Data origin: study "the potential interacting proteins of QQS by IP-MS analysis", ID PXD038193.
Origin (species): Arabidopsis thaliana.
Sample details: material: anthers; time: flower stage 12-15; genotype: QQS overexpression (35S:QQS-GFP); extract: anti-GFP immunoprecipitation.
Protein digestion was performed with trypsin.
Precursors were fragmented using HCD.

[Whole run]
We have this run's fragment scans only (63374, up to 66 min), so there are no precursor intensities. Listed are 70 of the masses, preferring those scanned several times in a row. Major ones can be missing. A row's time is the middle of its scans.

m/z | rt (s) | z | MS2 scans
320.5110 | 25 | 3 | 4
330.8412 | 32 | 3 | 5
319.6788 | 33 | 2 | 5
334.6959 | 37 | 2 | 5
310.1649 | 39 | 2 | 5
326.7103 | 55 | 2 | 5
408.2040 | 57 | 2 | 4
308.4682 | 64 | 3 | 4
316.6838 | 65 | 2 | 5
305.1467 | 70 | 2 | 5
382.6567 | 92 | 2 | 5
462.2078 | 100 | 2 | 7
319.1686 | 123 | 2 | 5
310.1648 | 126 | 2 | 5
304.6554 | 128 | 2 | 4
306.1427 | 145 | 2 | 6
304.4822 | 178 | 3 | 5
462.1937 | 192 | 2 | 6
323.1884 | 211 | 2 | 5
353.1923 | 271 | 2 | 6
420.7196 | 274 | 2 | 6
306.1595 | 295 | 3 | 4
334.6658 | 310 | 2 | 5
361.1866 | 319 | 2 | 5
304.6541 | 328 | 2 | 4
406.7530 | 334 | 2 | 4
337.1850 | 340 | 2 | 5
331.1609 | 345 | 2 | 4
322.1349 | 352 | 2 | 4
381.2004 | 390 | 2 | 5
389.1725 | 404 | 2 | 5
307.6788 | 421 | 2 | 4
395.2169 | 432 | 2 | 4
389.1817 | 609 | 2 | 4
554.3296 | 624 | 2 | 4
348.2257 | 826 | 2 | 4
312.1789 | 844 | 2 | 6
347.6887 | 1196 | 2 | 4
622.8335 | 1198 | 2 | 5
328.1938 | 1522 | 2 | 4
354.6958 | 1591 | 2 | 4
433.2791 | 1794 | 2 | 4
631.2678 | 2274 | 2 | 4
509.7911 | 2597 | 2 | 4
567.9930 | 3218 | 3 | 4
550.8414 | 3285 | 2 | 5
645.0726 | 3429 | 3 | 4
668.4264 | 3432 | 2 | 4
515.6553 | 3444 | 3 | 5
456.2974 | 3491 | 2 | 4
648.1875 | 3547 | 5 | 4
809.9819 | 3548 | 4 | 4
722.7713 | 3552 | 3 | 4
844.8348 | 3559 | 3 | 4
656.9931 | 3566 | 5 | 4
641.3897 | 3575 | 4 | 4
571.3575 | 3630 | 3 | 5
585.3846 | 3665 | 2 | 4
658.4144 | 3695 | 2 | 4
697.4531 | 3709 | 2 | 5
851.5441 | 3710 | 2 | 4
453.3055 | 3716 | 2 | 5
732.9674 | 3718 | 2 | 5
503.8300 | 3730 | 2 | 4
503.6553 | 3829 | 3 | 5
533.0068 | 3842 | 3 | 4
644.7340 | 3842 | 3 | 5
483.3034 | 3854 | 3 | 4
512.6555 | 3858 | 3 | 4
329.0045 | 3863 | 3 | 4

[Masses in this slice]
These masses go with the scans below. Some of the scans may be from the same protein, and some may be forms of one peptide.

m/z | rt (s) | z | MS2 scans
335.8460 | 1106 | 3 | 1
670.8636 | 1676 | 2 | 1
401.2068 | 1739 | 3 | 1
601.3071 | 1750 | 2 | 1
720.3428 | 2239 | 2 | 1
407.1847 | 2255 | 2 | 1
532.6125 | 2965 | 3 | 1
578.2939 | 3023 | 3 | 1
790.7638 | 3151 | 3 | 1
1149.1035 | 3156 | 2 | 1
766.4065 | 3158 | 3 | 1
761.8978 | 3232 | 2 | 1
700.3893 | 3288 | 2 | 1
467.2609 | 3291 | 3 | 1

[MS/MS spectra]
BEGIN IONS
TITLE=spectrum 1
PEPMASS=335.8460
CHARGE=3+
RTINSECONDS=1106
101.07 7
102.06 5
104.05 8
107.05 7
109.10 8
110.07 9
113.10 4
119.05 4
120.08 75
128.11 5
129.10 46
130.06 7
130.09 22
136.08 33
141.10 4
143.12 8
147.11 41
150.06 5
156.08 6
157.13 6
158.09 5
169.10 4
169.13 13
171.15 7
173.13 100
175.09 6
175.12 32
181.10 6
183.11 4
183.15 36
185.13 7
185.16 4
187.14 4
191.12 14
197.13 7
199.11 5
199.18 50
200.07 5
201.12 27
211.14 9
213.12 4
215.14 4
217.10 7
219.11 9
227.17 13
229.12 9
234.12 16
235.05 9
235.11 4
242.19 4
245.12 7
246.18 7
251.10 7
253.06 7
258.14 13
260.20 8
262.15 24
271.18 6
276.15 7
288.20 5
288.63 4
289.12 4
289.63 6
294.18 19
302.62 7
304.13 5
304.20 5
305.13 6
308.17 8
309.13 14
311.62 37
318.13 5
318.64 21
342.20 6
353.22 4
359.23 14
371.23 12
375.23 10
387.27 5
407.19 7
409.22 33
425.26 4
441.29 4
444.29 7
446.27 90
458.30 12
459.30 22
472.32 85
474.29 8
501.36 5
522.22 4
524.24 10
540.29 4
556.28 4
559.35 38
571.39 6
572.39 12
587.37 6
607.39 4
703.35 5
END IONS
Labelled peaks:
y1 +K 147.11
y2 +E 276.15
y3 +M 407.19
y4 +D 522.22
b2 +KL 242.19
b3 +E 371.23
y1-H2O 129.10
y1-NH3 130.09
y2-H2O 258.14
y2-NH3++ 130.06
b3-H2O 353.22
Imm-E 102.06
Imm-M 104.05
Top candidate: KLELDMEK, 90%

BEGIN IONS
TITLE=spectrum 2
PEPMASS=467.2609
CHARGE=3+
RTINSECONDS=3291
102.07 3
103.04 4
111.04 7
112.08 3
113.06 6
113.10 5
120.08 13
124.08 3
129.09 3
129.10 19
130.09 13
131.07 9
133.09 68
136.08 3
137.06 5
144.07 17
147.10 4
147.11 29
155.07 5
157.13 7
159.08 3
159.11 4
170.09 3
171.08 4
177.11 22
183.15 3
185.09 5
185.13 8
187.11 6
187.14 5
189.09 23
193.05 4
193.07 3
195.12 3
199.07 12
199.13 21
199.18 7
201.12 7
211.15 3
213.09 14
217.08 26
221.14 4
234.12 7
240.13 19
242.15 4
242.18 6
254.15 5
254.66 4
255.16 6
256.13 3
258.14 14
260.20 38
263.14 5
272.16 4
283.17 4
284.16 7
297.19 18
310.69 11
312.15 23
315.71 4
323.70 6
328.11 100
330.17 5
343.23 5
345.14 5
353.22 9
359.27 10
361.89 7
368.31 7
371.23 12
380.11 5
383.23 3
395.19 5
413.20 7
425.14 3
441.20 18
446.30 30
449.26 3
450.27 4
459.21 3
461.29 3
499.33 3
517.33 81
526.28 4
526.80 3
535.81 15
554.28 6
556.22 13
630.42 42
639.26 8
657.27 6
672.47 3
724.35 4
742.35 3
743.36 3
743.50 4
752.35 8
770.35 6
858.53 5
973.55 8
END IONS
Labelled peaks:
y1 +K 147.11
y2 +L 260.20
y3 +V 359.27
y4 +S 446.30
y5 +A 517.33
y6 +L 630.42
y6++ 315.71
y7 +L 743.50
y8 +D 858.53
y9 +D 973.55
y10++ +P 535.81
b2 +DT 217.08
b3 +L 330.17
b6 +PDD 657.27
b7 +L 770.35
y1-H2O 129.10
y1-NH3 130.09
y2-H2O 242.18
y5-H2O 499.33
y10-H2O++ 526.80
b2-H2O 199.07
b3-H2O 312.15
b6-H2O 639.26
b7-H2O 752.35
a2 189.09
int ASV-H2O 240.13
int LAS-H2O 254.15
int ASV 258.14
int LAS 272.16
int PDD 328.11
int LASV 371.23
int LPDD 441.20
int PDDLL 554.28
Top candidate: DTLPDDLLASVLK, 99%

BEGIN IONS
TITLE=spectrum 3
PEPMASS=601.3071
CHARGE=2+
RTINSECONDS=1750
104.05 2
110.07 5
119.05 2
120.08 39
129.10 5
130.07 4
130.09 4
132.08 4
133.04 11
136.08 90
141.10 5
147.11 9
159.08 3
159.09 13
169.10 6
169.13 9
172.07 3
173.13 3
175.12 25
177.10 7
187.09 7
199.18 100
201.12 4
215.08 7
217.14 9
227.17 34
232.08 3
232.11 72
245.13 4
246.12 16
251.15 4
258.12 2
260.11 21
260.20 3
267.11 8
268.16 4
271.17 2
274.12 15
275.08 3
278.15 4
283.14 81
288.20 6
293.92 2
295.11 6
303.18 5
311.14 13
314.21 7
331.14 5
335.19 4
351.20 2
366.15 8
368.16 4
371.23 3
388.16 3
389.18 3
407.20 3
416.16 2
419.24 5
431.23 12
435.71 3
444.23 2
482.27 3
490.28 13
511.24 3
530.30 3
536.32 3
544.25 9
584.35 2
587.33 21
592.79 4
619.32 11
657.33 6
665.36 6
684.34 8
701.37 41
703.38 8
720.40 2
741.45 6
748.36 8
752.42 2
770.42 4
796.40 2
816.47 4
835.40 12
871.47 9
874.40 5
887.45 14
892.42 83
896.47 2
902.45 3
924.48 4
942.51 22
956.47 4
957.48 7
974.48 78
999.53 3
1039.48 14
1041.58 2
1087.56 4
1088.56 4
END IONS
Labelled peaks:
y1 +K 147.11
y2 +M 278.15
y3 +E 407.20
y4 +H 544.25
y5 +L 657.33
y6 +L 770.42
y7 +T 871.47
y8 +A 942.51
y9 +V 1041.58
b2 +C(+57.02)V 260.11
b3 +A 331.14
y1-H2O 129.10
y1-NH3 130.09
y3-H2O 389.18
y6-H2O 752.42
a1 133.04
a2 232.11
precursor-NH3++ 592.79
Imm-M 104.05
Imm-H 110.07
Top candidate: C(+57.02)VATLLHEMK, 99%

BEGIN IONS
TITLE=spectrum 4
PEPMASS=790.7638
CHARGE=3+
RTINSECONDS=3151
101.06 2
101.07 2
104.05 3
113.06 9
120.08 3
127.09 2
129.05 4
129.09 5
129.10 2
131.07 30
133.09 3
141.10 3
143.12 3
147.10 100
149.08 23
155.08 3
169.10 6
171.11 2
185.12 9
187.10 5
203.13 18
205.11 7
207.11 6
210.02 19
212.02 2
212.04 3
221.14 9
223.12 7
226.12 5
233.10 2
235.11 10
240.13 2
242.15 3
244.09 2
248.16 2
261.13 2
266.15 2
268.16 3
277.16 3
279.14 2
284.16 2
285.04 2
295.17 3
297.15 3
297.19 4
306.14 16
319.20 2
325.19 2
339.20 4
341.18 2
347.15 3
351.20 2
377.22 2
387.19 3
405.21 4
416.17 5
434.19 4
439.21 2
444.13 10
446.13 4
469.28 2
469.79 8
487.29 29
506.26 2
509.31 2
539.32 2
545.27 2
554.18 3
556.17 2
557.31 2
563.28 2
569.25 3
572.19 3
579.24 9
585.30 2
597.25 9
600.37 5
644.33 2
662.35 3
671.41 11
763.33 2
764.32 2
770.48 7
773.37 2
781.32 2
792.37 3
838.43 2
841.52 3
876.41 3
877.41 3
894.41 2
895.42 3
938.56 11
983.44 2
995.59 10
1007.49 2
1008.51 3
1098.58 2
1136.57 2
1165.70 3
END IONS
Labelled peaks:
y2 +TK 248.16
y3 +A 319.20
y5 +PA 487.29
y6 +I 600.37
y7 +A 671.41
y8 +V 770.48
y9 +A 841.52
y10 +P 938.56
y10++ 469.79
y11 +G 995.59
y13 +GI 1165.70
b2 +SF 235.11
b3 +A 306.14
b4 +V 405.21
b5 +T 506.26
b6 +G 563.28
b7 +V 662.35
y1-H2O 129.10
y5-H2O 469.28
b6-H2O 545.27
b7-H2O 644.33
a2 207.11
int GPA 226.12
int PAA 240.13
int AVA 242.15
int PSV-H2O 266.15
int IGP 268.16
int PSV 284.16
int GIGP 325.19
int IGPA 339.20
int PAAT 341.18
int TGVE 387.19
int PSVMGI 585.30
Imm-M 104.05
Imm-F 120.08
Top candidate: SFAVTGVEPSVMGIGPAVAIPAATK, 99%

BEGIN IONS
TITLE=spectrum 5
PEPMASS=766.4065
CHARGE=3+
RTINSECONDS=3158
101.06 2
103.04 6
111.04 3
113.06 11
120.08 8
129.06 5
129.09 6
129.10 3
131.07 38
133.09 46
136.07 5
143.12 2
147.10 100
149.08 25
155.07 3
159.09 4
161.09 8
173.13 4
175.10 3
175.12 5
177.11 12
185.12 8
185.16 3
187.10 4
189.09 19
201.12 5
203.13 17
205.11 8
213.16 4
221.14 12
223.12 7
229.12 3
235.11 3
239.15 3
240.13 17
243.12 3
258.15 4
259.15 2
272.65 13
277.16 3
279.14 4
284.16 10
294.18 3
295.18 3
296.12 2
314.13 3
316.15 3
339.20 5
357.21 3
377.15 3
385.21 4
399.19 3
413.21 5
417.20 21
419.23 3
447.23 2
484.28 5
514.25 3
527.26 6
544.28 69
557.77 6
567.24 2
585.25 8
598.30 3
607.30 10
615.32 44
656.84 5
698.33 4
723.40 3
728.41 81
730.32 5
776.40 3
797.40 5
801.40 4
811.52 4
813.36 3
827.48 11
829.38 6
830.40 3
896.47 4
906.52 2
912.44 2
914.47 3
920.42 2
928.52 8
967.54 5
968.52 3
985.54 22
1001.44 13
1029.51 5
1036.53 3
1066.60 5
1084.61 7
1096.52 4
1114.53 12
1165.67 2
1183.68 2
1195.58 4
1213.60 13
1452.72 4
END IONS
Labelled peaks:
y1 +R 175.12
y4 +GSQ 447.23
y5 +P 544.28
y5++ 272.65
y6 +A 615.32
y7 +I 728.41
y8 +V 827.48
y9 +T 928.52
y10 +G 985.54
y11 +V 1084.61
y12 +V 1183.68
b2 +TS 189.09
b4 +LD 417.20
b5 +P 514.25
b7 +SE 730.32
b10 +VGD 1001.44
b11 +I 1114.53
b12 +V 1213.60
y3-NH3++ 187.10
y5-NH3 527.26
y6-NH3 598.30
y10-H2O 967.54
y10-NH3 968.52
y11-H2O 1066.60
y12-H2O 1165.67
b3-H2O 284.16
b4-H2O 399.19
b11-H2O 1096.52
b12-H2O 1195.58
b15-H2O 1452.72
a2 161.09
int SL-CO 173.13
int IV-CO 185.16
int SL 201.12
int IV 213.16
int LD 229.12
int VGT-H2O 240.13
int VGT 258.15
int PSE-H2O 296.12
int PSE 314.13
int SLD 316.15
int IAPG 339.20
int VVGT 357.21
int VGDI 385.21
int PSEVGD 585.25
Top candidate: TSLDPSEVGDIVVGTVIAPGSQR, 99%

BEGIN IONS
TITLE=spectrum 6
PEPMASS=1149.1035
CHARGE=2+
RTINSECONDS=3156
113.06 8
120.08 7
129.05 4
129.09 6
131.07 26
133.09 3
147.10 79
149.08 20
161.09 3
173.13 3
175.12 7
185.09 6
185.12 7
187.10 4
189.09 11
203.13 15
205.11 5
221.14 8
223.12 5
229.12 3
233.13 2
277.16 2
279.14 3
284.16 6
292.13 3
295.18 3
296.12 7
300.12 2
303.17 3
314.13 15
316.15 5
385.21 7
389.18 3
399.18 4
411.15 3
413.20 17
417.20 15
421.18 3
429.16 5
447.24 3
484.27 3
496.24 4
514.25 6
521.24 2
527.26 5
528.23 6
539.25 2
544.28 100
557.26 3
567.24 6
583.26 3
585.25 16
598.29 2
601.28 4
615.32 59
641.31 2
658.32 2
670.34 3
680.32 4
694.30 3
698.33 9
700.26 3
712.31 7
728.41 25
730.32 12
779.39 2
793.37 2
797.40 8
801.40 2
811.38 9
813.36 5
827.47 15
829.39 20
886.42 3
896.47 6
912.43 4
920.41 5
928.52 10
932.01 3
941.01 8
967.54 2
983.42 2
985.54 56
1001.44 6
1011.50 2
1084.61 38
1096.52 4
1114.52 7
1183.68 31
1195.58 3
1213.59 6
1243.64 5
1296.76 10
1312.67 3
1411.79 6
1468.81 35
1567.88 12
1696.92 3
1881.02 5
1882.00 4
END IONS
Same neutral mass as scan 5, in a different charge state and at about the same time. The peaks in common include that scan's y5, y6, y7, y8, y9, y10, y11 and y12.
Labelled peaks:
y1 +R 175.12
y2 +Q 303.17
y5 +PGS 544.28
y6 +A 615.32
y7 +I 728.41
y8 +V 827.47
y9 +T 928.52
y10 +G 985.54
y11 +V 1084.61
y12 +V 1183.68
y13 +I 1296.76
y14 +D 1411.79
y15 +G 1468.81
y16 +V 1567.88
y17 +E 1696.92
y19++ +PS 941.01
b2 +TS 189.09
b4 +LD 417.20
b5 +P 514.25
b6 +S 601.28
b7 +E 730.32
b8 +V 829.39
b9 +G 886.42
b10 +D 1001.44
b11 +I 1114.52
b12 +V 1213.59
b13 +V 1312.67
y5-NH3 527.26
y6-NH3 598.29
y19-H2O++ 932.01
b3-H2O 284.16
b4-H2O 399.18
b5-H2O 496.24
b7-H2O 712.31
b8-H2O 811.38
b11-H2O 1096.52
b12-H2O 1195.58
a2 161.09
a8 801.40
int PS 185.09
int LD 229.12
int PSE-H2O 296.12
int DPS 300.12
int PSE 314.13
int SLD 316.15
int VGDI 385.21
int SLDP 413.20
int DPSE 429.16
int PSEVGD 585.25
Top candidate: TSLDPSEVGDIVVGTVIAPGSQR, 99%

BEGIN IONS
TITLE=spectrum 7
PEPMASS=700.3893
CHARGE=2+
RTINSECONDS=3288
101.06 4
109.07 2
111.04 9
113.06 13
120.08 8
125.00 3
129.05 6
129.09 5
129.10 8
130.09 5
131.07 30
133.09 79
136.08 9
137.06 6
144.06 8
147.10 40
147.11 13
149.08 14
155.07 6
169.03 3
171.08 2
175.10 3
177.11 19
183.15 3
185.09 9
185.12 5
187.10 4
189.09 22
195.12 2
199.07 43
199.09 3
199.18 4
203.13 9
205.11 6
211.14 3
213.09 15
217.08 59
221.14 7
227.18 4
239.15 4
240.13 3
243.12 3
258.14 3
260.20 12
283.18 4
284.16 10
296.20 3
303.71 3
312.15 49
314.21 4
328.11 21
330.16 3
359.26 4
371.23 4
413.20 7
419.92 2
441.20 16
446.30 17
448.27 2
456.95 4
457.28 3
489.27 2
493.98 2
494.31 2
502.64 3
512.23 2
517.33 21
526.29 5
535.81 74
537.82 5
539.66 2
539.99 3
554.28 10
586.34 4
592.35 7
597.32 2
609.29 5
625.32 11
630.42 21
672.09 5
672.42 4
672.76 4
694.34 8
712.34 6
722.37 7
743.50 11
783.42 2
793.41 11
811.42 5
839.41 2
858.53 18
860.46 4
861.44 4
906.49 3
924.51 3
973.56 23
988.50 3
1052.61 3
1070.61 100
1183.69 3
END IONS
Same neutral mass as scan 2, at another charge and at about the same time. Recurring here: that scan's y3, y4, y5, y6, y7, y8, y9 and y10++.
Labelled peaks:
y1 +K 147.11
y2 +L 260.20
y3 +V 359.26
y4 +S 446.30
y5 +A 517.33
y6 +L 630.42
y7 +L 743.50
y8 +D 858.53
y9 +D 973.56
y10 +P 1070.61
y10++ 535.81
y11 +L 1183.69
y11++ 592.35
b2 +DT 217.08
b3 +L 330.16
y1-H2O 129.10
y1-NH3 130.09
b2-H2O 199.07
b3-H2O 312.15
a2 189.09
int LP-CO 183.15
int PD-CO 185.09
int LL-CO 199.18
int LP 211.14
int PD 213.09
int LL 227.18
int ASV-H2O 240.13
int ASV 258.14
int PDD 328.11
int LASV 371.23
int LPDD 441.20
int PDDLL 554.28
int PDDLLA 625.32
Top candidate: DTLPDDLLASVLK, 99%

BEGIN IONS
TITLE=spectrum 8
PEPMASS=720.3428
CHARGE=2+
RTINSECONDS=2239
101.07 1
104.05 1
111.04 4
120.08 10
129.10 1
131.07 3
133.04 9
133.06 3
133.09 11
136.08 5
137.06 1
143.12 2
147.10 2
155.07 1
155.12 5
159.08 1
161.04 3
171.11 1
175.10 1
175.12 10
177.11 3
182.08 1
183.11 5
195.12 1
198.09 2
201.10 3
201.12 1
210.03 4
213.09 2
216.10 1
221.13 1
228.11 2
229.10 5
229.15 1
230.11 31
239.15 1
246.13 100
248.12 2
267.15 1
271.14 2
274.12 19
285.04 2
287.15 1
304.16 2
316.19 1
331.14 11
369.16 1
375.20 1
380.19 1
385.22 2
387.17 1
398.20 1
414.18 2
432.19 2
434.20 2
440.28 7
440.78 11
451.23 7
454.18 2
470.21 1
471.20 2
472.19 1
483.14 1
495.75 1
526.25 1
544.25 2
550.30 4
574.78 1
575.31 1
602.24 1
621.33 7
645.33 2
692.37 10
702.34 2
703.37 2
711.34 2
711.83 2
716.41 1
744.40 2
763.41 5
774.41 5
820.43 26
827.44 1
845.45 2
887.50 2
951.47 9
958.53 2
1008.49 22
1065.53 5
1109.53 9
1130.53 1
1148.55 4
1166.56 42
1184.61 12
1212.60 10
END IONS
Labelled peaks:
y1 +R 175.12
y2 +E 304.16
y3 +F 451.23
y4 +V 550.30
y5 +A 621.33
y6 +A 692.37
y7 +A 763.41
y8 +G 820.43
y9 +M 951.47
y10 +G 1008.49
y11 +T 1109.53
y12 +G 1166.56
b2 +C(+57.02)I 274.12
b3 +G 331.14
b4 +T 432.19
y3-NH3 434.20
y12-H2O 1148.55
y12-H2O++ 574.78
b4-H2O 414.18
b5-H2O 471.20
b6-H2O 602.24
a1 133.04
a2 246.13
precursor-H2O++ 711.34
precursor-NH3++ 711.83
int IG-CO 143.12
int GT 159.08
int IG 171.11
int GTG-H2O 198.09
int GTG 216.10
int GAAA 271.14
Imm-M 104.05
Imm-F 120.08
Top candidate: C(+57.02)IGTGMGAAAVFER, 99%

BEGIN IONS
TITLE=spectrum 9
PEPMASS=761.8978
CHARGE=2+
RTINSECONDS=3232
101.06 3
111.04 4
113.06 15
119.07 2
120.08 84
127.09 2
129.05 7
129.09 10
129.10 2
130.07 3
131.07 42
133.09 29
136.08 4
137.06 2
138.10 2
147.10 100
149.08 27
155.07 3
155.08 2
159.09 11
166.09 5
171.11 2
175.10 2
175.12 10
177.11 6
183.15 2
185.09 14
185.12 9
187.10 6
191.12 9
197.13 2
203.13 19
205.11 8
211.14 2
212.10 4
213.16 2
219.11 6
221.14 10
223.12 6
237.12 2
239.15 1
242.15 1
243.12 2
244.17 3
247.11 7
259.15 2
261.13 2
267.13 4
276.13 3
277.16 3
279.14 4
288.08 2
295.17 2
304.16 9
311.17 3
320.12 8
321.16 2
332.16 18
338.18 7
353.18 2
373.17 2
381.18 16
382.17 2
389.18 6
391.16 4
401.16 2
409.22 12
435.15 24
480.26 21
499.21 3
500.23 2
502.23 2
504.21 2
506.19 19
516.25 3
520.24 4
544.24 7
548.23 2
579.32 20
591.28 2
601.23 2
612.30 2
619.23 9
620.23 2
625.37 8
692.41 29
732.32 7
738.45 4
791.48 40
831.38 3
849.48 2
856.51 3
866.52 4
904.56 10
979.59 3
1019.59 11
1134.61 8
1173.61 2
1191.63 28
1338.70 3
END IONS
Labelled peaks:
y1 +R 175.12
y2 +Y 338.18
y3 +A 409.22
y4 +A 480.26
y5 +V 579.32
y6 +I 692.41
y7 +V 791.48
y8 +I 904.56
y9 +D 1019.59
y10 +D 1134.61
y11 +G 1191.63
y12 +F 1338.70
b2 +(+42.01)-AA 185.09
b3 +F 332.16
b4 +G 389.18
b5 +D 504.21
b6 +D 619.23
b7 +I 732.32
b8 +V 831.38
y11-H2O 1173.61
b6-H2O 601.23
a3 304.16
int VAA 242.15
int AFG 276.13
int GDD 288.08
int FGD 320.12
int AFGD 391.16
int GDDI 401.16
int FGDD 435.15
Imm-F 120.08
Imm-Y 136.08
Top candidate: (+42.01)-AAFGDDIVIVAAYR, 99%

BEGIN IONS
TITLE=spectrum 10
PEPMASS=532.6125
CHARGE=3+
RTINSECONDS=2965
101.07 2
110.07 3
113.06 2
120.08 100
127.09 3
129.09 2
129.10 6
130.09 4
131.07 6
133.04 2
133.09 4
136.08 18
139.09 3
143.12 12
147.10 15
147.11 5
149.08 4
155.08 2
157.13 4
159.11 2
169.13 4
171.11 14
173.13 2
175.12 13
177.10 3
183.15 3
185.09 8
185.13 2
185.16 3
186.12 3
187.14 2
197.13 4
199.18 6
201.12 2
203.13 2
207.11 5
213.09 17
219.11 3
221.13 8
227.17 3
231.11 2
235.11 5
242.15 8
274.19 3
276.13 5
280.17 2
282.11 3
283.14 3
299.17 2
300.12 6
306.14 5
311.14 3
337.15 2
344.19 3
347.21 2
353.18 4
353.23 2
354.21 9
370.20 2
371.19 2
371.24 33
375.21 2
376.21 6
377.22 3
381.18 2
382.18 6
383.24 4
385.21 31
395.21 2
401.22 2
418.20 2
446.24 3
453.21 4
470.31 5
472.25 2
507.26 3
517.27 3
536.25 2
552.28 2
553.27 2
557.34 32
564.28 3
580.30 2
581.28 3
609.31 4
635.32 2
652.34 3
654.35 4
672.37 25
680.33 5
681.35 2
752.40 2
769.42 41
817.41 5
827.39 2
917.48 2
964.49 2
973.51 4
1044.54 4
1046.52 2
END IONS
Labelled peaks:
y1 +R 175.12
y2 +V 274.19
y3 +P 371.24
y3++ 186.12
y4 +V 470.31
y5 +S 557.34
y6 +D 672.37
y7 +P 769.42
y7++ 385.21
y9 +GF 973.51
y10 +A 1044.54
b2 +VA 171.11
b3 +A 242.15
b5 +YF 552.28
b7 +AG 680.33
y3-NH3 354.21
y6-H2O 654.35
y7-NH3 752.40
y7-H2O++ 376.21
a2 143.12
a7 652.34
int VP-CO 169.13
int PD-CO 185.09
int VP 197.13
int AY-CO 207.11
int PD 213.09
int FA 219.11
int AY 235.11
int FAG 276.13
int PDS-H2O 282.11
int YF-CO 283.14
int PDS 300.12
int AAY 306.14
int YF 311.14
int AYF 382.18
int AAYF 453.21
Imm-F 120.08
Imm-Y 136.08
Top candidate: VAAYFAGFPDSVPVR, 99%

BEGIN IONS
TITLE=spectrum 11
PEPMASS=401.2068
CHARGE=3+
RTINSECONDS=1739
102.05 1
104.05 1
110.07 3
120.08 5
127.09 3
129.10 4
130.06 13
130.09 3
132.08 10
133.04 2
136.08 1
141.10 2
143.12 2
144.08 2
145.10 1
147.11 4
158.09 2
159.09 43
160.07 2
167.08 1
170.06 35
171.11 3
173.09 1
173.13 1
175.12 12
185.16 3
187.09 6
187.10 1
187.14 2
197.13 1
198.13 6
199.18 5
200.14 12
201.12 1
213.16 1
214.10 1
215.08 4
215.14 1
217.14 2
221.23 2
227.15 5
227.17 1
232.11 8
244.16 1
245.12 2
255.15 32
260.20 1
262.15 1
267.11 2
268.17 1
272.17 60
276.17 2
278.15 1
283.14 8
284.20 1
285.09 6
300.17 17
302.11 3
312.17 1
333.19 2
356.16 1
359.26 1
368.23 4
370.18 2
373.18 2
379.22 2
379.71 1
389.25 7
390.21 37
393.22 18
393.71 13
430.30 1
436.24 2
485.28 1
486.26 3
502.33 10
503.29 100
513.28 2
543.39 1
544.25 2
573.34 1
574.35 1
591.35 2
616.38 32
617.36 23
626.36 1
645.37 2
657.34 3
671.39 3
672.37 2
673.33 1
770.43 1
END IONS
Same neutral mass as scan 3, at another charge and at about the same time. Recurring here: that scan's y1, y2, y4, y5 and y6.
Labelled peaks:
y1 +K 147.11
y2 +M 278.15
y4 +HE 544.25
y5 +L 657.34
y6 +L 770.43
y7++ +T 436.24
y1-H2O 129.10
y1-NH3 130.09
a1 133.04
a2 232.11
Imm-E 102.05
Imm-M 104.05
Imm-H 110.07
Top candidate: C(+57.02)VATLLHEMK, 90%

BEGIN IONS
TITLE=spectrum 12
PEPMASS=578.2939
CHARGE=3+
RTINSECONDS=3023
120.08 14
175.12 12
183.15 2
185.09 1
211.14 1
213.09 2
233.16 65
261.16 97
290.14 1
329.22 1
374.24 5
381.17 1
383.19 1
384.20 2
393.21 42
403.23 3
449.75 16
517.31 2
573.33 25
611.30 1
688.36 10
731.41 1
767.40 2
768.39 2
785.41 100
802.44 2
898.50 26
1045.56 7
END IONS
Labelled peaks:
y1 +R 175.12
y5 517.31
y7 +DV 731.41
y8 +A 802.44
y8-NH3 785.41
y8-NH3++ 393.21
Top candidate: QC(+57.02)SSGLQAVADVAASIR, 90%

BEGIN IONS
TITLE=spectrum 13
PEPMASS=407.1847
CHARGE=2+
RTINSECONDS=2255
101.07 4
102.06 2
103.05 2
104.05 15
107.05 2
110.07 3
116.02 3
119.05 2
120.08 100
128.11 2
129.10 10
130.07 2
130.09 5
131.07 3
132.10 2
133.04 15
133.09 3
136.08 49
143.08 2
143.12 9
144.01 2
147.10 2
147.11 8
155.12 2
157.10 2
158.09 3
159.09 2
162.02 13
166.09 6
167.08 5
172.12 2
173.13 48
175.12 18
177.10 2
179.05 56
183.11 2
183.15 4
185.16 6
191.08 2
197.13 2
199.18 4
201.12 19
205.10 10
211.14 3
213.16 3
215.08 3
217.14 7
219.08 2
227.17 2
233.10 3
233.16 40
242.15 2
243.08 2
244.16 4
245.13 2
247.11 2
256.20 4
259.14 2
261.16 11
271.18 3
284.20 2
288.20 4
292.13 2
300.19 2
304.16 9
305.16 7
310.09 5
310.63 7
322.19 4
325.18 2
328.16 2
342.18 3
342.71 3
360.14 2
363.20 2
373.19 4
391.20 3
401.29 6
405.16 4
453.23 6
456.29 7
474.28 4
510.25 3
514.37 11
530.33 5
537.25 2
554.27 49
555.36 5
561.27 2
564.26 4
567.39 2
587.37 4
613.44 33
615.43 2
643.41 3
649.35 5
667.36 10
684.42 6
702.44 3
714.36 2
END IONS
Labelled peaks: none made
Top candidate: no confident match

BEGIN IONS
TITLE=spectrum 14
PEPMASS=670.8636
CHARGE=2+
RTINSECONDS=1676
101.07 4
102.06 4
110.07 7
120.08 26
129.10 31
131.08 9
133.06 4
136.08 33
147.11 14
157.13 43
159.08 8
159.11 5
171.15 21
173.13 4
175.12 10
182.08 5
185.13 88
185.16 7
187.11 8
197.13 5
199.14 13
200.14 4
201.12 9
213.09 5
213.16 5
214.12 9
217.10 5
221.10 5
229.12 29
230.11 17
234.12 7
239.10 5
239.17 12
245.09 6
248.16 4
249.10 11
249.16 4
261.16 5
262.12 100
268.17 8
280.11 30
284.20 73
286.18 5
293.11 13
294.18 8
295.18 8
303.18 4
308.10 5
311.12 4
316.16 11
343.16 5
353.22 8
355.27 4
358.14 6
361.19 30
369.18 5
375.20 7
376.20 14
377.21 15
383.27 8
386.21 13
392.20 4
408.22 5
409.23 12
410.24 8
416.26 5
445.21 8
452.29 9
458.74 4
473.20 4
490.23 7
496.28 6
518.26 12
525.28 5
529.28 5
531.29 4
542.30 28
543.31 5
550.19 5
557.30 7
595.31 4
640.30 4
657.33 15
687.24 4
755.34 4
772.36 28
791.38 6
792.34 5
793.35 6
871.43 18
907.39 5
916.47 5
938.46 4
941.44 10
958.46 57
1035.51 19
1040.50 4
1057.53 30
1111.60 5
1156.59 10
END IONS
Labelled peaks:
y1 +N 133.06
y2 +P 230.11
y3 +R 386.21
y5 +GV 542.30
y6 +D 657.33
y7 +D 772.36
y8 +V 871.43
y9 +S 958.46
y10 +V 1057.53
y11 +V 1156.59
b2 +AI 185.13
b3 +V 284.20
b4 +V 383.27
b11 1111.60
y2-NH3 213.09
y5-NH3 525.28
y6-NH3 640.30
y7-NH3 755.34
y10-NH3 1040.50
b5-H2O 452.29
a2 157.13
a4 355.27
int VVS-H2O 268.17
int VVS 286.18
Top candidate: AIVVSVDDGVRPN, 99%

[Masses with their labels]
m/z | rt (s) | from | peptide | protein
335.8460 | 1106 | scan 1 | KLELDMEK | KAT5
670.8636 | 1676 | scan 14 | AIVVSVDDGVRPN | KAT5
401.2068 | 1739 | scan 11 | C(+57.02)VATLLHEMK | KAT5 (or a close relative)
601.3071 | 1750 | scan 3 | C(+57.02)VATLLHEMK | KAT5 (or a close relative)
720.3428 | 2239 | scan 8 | C(+57.02)IGTGMGAAAVFER | KAT5 (or a close relative)
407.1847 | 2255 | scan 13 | unknown | -
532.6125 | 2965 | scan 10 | VAAYFAGFPDSVPVR | KAT5
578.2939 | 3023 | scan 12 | QC(+57.02)SSGLQAVADVAASIR | KAT5
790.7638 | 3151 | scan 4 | SFAVTGVEPSVMGIGPAVAIPAATK | KAT5
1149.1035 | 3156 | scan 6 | TSLDPSEVGDIVVGTVIAPGSQR | KAT5
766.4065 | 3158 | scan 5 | TSLDPSEVGDIVVGTVIAPGSQR | KAT5
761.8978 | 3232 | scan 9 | (+42.01)-AAFGDDIVIVAAYR | KAT5
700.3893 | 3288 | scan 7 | DTLPDDLLASVLK | KAT5
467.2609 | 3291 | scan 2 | DTLPDDLLASVLK | KAT5

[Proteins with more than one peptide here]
- Scans 1, 2, 3, 4, 5, 6, 7, 8, 9, 10, 11, 12 and 14: 10 peptides of 3-ketoacyl-CoA thiolase 5, peroxisomal (KAT5, Q570C8). These scans cover residues 45-58, 71-83, 89-111, 117-131, 136-152, 256-268, 323-347, 375-382, 403-412 and 426-439 of its 457 residues. 2 of the peptides could also come from a close relative.